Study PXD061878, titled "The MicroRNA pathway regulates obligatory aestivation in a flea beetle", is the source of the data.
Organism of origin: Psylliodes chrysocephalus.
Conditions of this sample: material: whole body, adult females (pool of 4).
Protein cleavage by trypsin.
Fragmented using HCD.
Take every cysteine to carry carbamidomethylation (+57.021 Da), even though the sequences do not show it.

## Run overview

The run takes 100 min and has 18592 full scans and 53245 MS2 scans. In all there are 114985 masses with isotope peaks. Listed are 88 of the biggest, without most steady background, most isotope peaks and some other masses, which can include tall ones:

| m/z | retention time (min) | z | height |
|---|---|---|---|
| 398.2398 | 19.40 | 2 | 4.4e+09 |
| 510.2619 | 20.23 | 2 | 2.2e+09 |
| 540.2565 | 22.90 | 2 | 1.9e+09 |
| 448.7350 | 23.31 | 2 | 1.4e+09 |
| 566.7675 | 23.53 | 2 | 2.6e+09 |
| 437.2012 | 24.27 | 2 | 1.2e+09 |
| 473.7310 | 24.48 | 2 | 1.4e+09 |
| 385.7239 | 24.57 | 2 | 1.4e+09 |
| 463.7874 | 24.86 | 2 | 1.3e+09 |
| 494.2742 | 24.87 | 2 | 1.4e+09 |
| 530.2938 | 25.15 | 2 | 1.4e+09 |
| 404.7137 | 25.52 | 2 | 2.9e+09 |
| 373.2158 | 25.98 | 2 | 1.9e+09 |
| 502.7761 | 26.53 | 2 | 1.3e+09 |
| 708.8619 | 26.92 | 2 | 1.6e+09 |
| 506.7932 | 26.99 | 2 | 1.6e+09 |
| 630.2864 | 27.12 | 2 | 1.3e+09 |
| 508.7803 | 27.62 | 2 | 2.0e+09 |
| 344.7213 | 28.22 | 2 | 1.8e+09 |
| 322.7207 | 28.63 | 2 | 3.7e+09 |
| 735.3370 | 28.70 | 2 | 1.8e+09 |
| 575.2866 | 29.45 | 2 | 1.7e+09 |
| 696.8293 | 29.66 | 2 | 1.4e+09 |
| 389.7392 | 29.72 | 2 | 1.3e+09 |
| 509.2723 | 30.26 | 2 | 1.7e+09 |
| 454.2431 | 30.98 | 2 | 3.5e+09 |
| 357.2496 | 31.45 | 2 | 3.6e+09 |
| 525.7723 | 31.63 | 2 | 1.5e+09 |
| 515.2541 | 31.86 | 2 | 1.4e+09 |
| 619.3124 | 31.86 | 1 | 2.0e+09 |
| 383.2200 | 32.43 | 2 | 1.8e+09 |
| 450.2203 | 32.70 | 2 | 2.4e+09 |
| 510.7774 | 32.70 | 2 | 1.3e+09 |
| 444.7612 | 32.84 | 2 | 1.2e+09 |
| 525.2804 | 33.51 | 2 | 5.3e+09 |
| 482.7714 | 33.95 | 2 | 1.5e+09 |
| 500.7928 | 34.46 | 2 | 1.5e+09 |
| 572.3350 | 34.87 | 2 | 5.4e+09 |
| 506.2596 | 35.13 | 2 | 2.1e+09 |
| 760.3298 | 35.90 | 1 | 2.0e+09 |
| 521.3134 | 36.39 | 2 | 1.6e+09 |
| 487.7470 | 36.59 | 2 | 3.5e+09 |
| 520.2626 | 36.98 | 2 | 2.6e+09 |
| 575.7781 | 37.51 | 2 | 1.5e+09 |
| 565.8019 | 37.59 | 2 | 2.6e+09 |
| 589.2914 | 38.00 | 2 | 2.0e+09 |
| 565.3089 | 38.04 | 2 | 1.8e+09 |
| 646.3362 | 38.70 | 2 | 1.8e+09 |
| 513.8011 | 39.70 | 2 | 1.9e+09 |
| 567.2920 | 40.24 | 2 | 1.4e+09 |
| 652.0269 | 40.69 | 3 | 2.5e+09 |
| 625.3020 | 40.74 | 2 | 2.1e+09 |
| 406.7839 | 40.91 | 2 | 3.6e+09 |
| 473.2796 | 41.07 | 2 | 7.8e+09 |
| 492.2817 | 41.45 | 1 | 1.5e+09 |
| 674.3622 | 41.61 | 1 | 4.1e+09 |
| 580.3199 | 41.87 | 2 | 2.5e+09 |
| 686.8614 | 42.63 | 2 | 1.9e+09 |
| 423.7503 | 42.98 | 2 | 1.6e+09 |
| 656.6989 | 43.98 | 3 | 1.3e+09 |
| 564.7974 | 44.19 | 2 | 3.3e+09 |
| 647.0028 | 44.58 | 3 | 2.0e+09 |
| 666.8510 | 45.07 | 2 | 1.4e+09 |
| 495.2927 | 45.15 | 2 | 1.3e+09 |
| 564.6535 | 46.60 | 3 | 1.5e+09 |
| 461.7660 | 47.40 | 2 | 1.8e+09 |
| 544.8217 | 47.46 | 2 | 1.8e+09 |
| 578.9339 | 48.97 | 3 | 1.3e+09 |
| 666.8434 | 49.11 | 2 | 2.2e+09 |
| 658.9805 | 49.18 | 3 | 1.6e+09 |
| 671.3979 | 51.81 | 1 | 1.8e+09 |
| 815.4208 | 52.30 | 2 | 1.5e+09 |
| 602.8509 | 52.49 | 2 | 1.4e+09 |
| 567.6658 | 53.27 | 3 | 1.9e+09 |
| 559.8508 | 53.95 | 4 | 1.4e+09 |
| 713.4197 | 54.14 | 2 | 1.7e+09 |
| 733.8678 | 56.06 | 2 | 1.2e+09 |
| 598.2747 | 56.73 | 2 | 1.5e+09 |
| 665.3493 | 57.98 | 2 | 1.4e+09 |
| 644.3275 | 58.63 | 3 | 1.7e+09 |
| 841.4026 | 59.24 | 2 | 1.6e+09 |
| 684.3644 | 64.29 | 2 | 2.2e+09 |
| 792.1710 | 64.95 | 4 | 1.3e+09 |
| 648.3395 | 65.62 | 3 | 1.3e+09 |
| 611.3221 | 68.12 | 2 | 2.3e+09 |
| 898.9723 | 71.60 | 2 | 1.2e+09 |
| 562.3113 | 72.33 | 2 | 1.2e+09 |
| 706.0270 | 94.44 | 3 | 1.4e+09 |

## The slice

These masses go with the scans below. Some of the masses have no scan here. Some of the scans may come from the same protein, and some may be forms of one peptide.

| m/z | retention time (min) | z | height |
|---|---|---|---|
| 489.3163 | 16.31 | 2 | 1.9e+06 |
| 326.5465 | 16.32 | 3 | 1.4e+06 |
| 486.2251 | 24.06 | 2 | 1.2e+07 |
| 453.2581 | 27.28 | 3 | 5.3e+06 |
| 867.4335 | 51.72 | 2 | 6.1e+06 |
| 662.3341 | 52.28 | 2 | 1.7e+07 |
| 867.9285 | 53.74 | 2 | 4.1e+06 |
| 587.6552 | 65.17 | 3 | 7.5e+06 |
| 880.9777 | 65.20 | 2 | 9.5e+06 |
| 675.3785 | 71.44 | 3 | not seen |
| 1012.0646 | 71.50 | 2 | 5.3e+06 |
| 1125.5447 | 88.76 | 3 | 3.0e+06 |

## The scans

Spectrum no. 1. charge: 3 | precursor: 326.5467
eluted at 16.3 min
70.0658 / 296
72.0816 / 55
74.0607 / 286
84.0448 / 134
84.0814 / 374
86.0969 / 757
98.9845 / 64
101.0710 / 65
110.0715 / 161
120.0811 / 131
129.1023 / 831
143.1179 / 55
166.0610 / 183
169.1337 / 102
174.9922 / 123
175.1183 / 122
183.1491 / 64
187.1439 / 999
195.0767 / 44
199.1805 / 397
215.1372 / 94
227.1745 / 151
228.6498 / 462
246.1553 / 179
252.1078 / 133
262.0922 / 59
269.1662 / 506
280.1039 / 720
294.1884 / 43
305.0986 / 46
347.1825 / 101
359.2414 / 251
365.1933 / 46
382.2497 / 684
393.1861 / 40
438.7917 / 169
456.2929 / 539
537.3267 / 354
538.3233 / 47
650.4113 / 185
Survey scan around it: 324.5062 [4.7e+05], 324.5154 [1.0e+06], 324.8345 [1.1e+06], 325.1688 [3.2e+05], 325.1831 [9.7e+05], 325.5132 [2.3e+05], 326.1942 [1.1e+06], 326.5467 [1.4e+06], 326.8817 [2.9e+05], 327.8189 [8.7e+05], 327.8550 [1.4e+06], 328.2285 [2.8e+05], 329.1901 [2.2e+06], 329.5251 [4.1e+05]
Ions assigned: {"immonium P": 70.0658, "y1(2+)": 74.0607, "immonium K-NH3": 84.0814, "immonium L/I": 86.0969, "immonium H": 110.0715, "y1-H2O": 129.1023, "a2": 187.1439, "internal II-CO": 199.1805, "b2": 215.1372, "internal II": 227.1745, "y4(2+)": 269.1662, "y6(2+)": 382.2497, "y7(2+)": 438.7917, "y4": 537.3267, "y5": 650.4113}
Sequences that fit:
1. TIILHRPK, probability 0.99
Source protein: Phosphoenolpyruvate carboxykinase [GTP] (PSYICH_LOCUS2945, A0A9P0G9B7)

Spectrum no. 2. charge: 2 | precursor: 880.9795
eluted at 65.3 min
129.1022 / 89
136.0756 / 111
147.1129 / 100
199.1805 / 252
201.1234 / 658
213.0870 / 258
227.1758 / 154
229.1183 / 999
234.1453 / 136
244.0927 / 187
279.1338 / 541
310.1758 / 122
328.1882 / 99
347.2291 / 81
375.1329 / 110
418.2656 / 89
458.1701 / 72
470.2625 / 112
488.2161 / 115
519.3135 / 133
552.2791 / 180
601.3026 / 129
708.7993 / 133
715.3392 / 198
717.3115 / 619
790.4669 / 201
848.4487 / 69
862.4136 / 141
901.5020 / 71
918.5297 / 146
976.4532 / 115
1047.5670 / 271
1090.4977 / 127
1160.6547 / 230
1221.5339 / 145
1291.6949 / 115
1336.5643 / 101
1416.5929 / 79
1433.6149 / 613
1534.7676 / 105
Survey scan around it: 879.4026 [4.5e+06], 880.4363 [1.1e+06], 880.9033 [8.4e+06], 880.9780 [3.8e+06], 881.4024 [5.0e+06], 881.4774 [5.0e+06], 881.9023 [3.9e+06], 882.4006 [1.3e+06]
Ions assigned: {"y1-H2O": 129.1022, "y1": 147.1129, "a2": 199.1805, "b2": 227.1758, "y2": 234.1453, "y3": 347.2291, "internal DQM": 375.1329, "y4": 418.2656, "b4": 470.2625, "internal IDQM": 488.2161, "y5": 519.3135, "b5": 601.3026, "y8": 790.4669, "y9-NH3": 901.5020, "y9": 918.5297, "y10": 1047.5670, "y11": 1160.6547, "y12": 1291.6949, "y14": 1534.7676}
Sequences that fit:
1. LIDQMLEQGTITALSK, probability 0.99
Source protein: Phosphoenolpyruvate carboxykinase [GTP] (PSYICH_LOCUS2945, A0A9P0G9B7)
Probable second peptide in the scan: DLVPDMNNFYNQYK [z=2] - b2 229.1183, y2 310.1758, b3 328.1882, y4 552.2791, y5 715.3392, y6 862.4136, y7 976.4532, y8 1090.4977, y9 1221.5339, y10 1336.5643, y11 1433.6149

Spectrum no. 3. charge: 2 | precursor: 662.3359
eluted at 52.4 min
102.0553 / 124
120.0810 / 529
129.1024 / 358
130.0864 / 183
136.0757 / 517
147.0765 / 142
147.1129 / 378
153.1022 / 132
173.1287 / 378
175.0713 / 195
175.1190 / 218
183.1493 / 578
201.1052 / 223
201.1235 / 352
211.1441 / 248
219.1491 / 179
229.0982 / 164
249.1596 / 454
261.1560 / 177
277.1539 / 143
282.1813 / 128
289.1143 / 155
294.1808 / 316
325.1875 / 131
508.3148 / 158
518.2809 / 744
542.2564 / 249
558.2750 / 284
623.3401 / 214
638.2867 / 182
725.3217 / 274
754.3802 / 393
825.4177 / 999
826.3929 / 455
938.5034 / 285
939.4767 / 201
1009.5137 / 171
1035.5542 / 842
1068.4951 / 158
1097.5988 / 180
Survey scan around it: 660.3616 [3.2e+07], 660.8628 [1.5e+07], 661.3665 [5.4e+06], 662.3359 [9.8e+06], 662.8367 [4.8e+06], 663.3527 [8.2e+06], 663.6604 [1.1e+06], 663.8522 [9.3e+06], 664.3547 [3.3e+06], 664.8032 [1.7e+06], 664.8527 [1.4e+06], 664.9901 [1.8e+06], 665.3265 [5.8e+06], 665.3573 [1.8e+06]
Ions assigned: {"immonium F": 120.0810, "y1-H2O": 129.1024, "y1-NH3": 130.0864, "a2": 147.0765, "y1": 147.1129, "b2": 175.0713, "internal PI-CO": 183.1493, "internal PI": 211.1441, "y2-NH3": 277.1539, "internal PIA": 282.1813, "b3": 289.1143, "y2": 294.1808, "internal NPI": 325.1875, "y4": 508.3148, "y9(2+)": 518.2809, "y5": 623.3401, "y6": 754.3802, "y7": 825.4177, "y8": 938.5034, "y9": 1035.5542}
Sequences that fit:
1. SSNPIAMDTIFK, probability 0.99
Source protein: Phosphoenolpyruvate carboxykinase [GTP] (PSYICH_LOCUS2945, A0A9P0G9B7)

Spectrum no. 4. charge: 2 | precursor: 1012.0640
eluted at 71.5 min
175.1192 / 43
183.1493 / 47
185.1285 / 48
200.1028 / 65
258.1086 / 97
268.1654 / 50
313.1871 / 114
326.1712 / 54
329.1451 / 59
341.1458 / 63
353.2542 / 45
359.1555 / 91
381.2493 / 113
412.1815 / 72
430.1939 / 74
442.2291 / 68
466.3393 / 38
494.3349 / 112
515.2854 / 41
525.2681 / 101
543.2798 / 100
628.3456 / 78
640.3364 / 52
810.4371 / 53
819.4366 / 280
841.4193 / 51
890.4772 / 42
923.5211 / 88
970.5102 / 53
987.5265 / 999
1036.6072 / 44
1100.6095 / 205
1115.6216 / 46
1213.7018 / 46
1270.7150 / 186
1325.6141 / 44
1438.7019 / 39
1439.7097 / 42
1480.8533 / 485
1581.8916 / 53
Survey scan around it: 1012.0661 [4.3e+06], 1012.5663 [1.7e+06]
Ions assigned: {"b2": 185.1285, "internal AQ": 200.1028, "internal QE": 258.1086, "internal PIG": 268.1654, "b3": 313.1871, "internal AQE": 329.1451, "internal QET-H2O": 341.1458, "internal QET": 359.1555, "internal PIGL": 381.2493, "internal AQET": 430.1939, "b4": 442.2291, "internal PIGLI": 494.3349, "a5": 515.2854, "b5-H2O": 525.2681, "b5": 543.2798, "b6": 640.3364, "b8": 810.4371, "y7": 819.4366, "y8": 890.4772, "b9": 923.5211, "y9": 987.5265, "b10": 1036.6072, "y10": 1100.6095, "y11": 1213.7018, "y12": 1270.7150, "y14": 1480.8533, "y15": 1581.8916}
Sequences that fit:
1. IAQETPIGLIPAPNSFNLK, probability 0.99
Source protein: Phosphoenolpyruvate carboxykinase [GTP] (PSYICH_LOCUS2945, A0A9P0G9B7)

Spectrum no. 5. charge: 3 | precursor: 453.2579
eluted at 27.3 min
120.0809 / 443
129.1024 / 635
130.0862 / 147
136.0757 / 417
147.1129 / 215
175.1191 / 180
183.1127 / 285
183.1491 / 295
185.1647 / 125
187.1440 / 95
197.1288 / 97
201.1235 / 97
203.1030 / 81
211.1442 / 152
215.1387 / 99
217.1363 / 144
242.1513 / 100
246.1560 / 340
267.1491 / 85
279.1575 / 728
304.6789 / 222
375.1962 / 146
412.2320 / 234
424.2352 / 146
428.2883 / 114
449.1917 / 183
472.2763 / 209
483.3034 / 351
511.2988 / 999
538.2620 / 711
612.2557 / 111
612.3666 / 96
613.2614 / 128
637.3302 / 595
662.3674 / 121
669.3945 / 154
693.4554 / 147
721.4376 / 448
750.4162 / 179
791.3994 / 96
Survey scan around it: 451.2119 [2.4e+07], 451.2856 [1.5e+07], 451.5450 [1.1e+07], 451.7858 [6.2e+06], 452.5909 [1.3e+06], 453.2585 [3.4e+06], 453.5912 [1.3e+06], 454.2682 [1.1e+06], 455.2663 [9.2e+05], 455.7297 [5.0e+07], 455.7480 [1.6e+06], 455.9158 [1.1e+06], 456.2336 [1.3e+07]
Ions assigned: {"immonium Y": 136.0757, "y1": 175.1191, "internal PL-CO": 183.1491, "internal VP": 197.1288, "internal PL": 211.1442, "y2": 246.1560, "b6(2+)": 304.6789, "y3": 375.1962, "b4": 412.2320, "y7(2+)": 424.2352, "a5": 483.3034, "b5": 511.2988, "y4": 538.2620, "y5": 637.3302, "b7": 721.4376, "y6": 750.4162}
Sequences that fit:
1. RPTGVPLVYEAR, probability 0.99
Source protein: Phosphoenolpyruvate carboxykinase [GTP] (PSYICH_LOCUS2945, A0A9P0G9B7)

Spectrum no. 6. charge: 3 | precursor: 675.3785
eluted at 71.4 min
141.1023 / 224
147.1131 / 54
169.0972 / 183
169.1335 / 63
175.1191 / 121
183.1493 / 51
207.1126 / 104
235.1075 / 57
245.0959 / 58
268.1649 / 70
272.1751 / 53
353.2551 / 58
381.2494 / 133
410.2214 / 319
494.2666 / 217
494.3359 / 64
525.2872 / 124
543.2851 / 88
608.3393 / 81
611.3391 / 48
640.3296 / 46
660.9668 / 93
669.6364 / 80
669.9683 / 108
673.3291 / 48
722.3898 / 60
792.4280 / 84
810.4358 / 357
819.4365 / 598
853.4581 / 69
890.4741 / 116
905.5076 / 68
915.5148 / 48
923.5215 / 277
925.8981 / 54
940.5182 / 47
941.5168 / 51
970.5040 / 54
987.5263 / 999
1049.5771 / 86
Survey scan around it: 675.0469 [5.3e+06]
Ions assigned: {"internal PA-CO": 141.1023, "y1": 147.1131, "internal PA": 169.0972, "internal SF-CO": 207.1126, "internal SF": 235.1075, "internal PIG": 268.1649, "internal PIGL": 381.2494, "y7(2+)": 410.2214, "y9(2+)": 494.2666, "internal PIGLI": 494.3359, "y5": 608.3393, "b6": 640.3296, "internal PNSFNL": 673.3291, "y6": 722.3898, "b8-H2O": 792.4280, "b8": 810.4358, "y7": 819.4365, "y8": 890.4741, "b9-H2O": 905.5076, "b9": 923.5215, "y9-NH3": 970.5040, "y9": 987.5263}
Sequences that fit:
1. IAQETPIGLIPAPNSFNLK with an M+1 precursor, probability 0.99
Source protein: Phosphoenolpyruvate carboxykinase [GTP] (PSYICH_LOCUS2945, A0A9P0G9B7)

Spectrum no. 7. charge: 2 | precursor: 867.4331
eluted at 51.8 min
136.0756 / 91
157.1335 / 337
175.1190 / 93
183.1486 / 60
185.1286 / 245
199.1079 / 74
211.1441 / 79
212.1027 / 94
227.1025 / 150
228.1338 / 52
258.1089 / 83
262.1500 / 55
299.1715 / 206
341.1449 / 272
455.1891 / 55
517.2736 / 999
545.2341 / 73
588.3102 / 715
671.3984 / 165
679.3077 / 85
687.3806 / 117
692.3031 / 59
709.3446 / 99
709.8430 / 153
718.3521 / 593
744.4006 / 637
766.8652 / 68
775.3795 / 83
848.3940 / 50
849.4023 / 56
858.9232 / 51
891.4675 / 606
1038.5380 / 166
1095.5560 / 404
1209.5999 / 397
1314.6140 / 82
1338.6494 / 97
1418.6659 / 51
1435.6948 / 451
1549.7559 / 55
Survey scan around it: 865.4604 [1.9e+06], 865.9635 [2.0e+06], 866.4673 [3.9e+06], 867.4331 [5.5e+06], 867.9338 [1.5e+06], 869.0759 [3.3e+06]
Ions assigned: {"a2": 157.1335, "y1": 175.1190, "b2": 185.1286, "internal PE-CO": 199.1079, "internal NP": 212.1027, "internal PE": 227.1025, "internal IN": 228.1338, "y2": 262.1500, "b3": 299.1715, "internal NPE": 341.1449, "internal NPEN": 455.1891, "y5": 517.2736, "internal PENGF": 545.2341, "y6": 588.3102, "b7-NH3": 679.3077, "y7": 687.3806, "internal PENGFF": 692.3031, "y14-H2O(2+)": 709.3446, "y14-NH3(2+)": 709.8430, "y14(2+)": 718.3521, "y8": 744.4006, "y15-NH3(2+)": 766.8652, "y15(2+)": 775.3795, "precursor-NH3(2+)": 858.9232, "y9": 891.4675, "y10": 1038.5380, "y11": 1095.5560, "y12": 1209.5999, "y13": 1338.6494, "y14-NH3": 1418.6659, "y14": 1435.6948}
Sequences that fit:
1. AINPENGFFGVAPGTSR, probability 0.99
Source protein: Phosphoenolpyruvate carboxykinase [GTP] (PSYICH_LOCUS2945, A0A9P0G9B7)

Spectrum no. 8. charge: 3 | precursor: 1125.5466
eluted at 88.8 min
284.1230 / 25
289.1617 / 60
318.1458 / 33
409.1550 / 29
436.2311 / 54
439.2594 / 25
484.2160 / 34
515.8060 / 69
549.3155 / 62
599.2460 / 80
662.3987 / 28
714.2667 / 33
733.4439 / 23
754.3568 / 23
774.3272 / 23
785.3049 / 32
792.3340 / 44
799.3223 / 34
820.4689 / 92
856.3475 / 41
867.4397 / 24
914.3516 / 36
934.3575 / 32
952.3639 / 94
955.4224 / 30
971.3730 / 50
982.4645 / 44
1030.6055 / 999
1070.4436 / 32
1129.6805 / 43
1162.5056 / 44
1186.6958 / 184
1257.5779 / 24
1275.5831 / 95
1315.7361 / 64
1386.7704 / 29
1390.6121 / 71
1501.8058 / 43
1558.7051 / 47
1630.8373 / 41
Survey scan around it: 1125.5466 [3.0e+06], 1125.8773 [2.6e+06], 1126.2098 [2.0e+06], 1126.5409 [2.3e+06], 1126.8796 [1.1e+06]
Ions assigned: {"internal DPA": 284.1230, "y3": 289.1617, "b3": 409.1550, "y4": 436.2311, "internal PAWE": 484.2160, "y10(2+)": 515.8060, "y5": 549.3155, "internal PAWED": 599.2460, "y6": 662.3987, "y7": 733.4439, "b7-H2O": 774.3272, "b7": 792.3340, "y8": 820.4689, "b8-H2O": 934.3575, "b8": 952.3639, "y10": 1030.6055, "y11": 1129.6805, "b10": 1162.5056, "y12": 1186.6958, "b11-H2O": 1257.5779, "b11": 1275.5831, "y13": 1315.7361, "y14": 1386.7704, "b12": 1390.6121, "y15": 1501.8058, "b14": 1558.7051, "y16": 1630.8373}
Sequences that fit:
1. FCTPASQCPIIDPAWEDAEGVPISAILFGGR, probability 0.99
Source protein: Phosphoenolpyruvate carboxykinase [GTP] (PSYICH_LOCUS2945, A0A9P0G9B7)

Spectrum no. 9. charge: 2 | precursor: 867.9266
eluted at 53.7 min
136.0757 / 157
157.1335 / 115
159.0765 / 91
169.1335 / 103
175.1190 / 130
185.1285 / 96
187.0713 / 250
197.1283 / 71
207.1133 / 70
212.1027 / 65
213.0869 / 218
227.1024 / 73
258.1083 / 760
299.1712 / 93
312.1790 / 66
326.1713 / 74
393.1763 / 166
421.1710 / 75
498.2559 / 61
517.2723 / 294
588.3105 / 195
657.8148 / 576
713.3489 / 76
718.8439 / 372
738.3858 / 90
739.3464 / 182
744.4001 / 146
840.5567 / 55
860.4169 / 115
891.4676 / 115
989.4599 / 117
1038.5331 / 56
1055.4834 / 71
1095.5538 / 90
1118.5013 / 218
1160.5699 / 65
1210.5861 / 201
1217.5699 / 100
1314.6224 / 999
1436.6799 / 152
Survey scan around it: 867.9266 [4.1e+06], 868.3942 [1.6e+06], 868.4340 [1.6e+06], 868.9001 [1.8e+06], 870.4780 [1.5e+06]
Relative to scan 7, this peptide measures about 0.99 Da heavier. Recurring here: scan 7's b3, y1, y5, y6, y8, y9, y10 and y11. Shifted by that mass, divided by the ion's charge: scan 7's y12 to 1210.5861, y14 to 1436.6799, y14(2+) to 718.8439.
Ions assigned: {"a2": 157.1335, "y1": 175.1190, "b2": 185.1285, "b3": 299.1712, "y5": 517.2723, "y6": 588.3105, "y14(2+)": 718.8439, "y8": 744.4001, "y9": 891.4676, "y10": 1038.5331, "y11": 1095.5538, "y12": 1210.5861, "y14": 1436.6799}
Sequences that fit:
1. AINPEN[+0.9840]GFFGVAPGTSR, probability 0.99
Source protein: Phosphoenolpyruvate carboxykinase [GTP] (PSYICH_LOCUS2945, A0A9P0G9B7)

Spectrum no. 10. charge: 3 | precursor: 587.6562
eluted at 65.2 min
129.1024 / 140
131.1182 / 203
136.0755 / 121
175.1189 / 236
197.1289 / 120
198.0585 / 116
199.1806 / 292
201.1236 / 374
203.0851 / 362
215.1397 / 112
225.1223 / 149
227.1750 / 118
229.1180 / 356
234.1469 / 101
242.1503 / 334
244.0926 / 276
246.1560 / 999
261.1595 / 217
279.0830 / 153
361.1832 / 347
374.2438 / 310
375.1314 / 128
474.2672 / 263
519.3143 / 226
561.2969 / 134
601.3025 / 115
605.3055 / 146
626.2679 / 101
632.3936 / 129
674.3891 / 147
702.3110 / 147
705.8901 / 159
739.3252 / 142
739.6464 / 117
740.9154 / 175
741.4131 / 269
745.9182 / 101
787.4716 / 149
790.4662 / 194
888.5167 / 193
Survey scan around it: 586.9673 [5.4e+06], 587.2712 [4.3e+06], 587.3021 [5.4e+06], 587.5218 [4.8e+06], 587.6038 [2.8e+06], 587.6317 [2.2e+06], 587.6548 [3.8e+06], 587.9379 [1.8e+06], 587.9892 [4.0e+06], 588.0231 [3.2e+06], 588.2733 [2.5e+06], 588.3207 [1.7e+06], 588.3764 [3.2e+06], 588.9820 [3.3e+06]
Same neutral mass as scan 2, at another charge and at about the same time. Recurring here: scan 2's b2, b5, y2, y5 and y8.
Ions assigned: {"y1-H2O": 129.1024, "a2": 199.1806, "y4-NH3(2+)": 201.1236, "b2": 227.1750, "y2": 234.1469, "y5": 519.3143, "b5": 601.3025, "y6": 632.3936, "y8": 790.4662}
Sequences that fit:
1. LIDQMLEQGTITALSK, probability 0.90
Source protein: Phosphoenolpyruvate carboxykinase [GTP] (PSYICH_LOCUS2945, A0A9P0G9B7)
Probable second peptide in the scan: MM[+15.9949]AAELAHTLLSLGER [z=3] - y1 175.1189, b2 279.0830, y3 361.1832, y4 474.2672, y5 561.2969, y7 787.4716, y8 888.5167

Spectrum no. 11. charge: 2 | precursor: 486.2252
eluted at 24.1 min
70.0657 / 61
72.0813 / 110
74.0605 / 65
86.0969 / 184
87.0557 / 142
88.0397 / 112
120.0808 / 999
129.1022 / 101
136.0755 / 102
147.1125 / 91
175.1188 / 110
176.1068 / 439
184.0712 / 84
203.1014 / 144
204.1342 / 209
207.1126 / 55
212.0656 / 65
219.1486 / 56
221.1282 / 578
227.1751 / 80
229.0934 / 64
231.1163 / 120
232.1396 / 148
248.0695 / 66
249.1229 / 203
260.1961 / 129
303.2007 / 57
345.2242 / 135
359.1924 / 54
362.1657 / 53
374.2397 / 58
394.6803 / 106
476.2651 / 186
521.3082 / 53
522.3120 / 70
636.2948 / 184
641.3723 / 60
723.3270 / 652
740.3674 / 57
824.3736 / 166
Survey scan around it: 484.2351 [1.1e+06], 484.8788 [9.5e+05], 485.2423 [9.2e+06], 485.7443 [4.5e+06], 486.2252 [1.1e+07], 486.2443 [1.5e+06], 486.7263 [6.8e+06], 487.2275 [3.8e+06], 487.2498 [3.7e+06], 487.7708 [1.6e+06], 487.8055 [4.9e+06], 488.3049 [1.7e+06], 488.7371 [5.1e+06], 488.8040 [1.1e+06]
Ions assigned: {"immonium T": 74.0605, "immonium L/I": 86.0969, "immonium F": 120.0808, "y1": 175.1188, "a2": 221.1282, "y2": 232.1396, "internal SC": 248.0695, "b2": 249.1229, "y3": 345.2242, "y6(2+)": 362.1657, "y4": 476.2651, "y5": 636.2948, "y6": 723.3270, "y7": 824.3736}
Sequences that fit:
1. FTSCMIGR, probability 0.99
Source protein: Phosphoenolpyruvate carboxykinase [GTP] (PSYICH_LOCUS2945, A0A9P0G9B7)

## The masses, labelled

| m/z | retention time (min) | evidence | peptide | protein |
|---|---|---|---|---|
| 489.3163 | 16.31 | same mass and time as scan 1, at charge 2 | TIILHRPK | Phosphoenolpyruvate carboxykinase [GTP] (A0A9P0G9B7) |
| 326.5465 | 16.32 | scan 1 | TIILHRPK | Phosphoenolpyruvate carboxykinase [GTP] (A0A9P0G9B7) |
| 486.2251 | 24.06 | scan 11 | FTSCMIGR | Phosphoenolpyruvate carboxykinase [GTP] (A0A9P0G9B7) |
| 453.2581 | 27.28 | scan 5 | RPTGVPLVYEAR | Phosphoenolpyruvate carboxykinase [GTP] (A0A9P0G9B7) |
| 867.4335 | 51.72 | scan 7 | AINPENGFFGVAPGTSR | Phosphoenolpyruvate carboxykinase [GTP] (A0A9P0G9B7) |
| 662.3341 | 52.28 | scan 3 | SSNPIAMDTIFK | Phosphoenolpyruvate carboxykinase [GTP] (A0A9P0G9B7) |
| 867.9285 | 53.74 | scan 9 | AINPEN[+0.9840]GFFGVAPGTSR | Phosphoenolpyruvate carboxykinase [GTP] (A0A9P0G9B7) |
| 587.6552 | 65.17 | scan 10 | LIDQMLEQGTITALSK | Phosphoenolpyruvate carboxykinase [GTP] (A0A9P0G9B7) |
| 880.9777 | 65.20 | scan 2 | LIDQMLEQGTITALSK | Phosphoenolpyruvate carboxykinase [GTP] (A0A9P0G9B7) |
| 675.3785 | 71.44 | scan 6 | IAQETPIGLIPAPNSFNLK with an M+1 precursor | Phosphoenolpyruvate carboxykinase [GTP] (A0A9P0G9B7) |
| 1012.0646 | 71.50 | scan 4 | IAQETPIGLIPAPNSFNLK | Phosphoenolpyruvate carboxykinase [GTP] (A0A9P0G9B7) |
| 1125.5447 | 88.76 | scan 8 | FCTPASQCPIIDPAWEDAEGVPISAILFGGR | Phosphoenolpyruvate carboxykinase [GTP] (A0A9P0G9B7) |

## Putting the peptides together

- Scans 1, 2, 3, 4, 5, 6, 7, 8, 9, 10 and 11: 8 peptides of Phosphoenolpyruvate carboxykinase [GTP] (PSYICH_LOCUS2945, A0A9P0G9B7). These scans cover residues 80-95, 155-162, 242-249, 350-378, 431-473 and 573-591 of its 647 residues.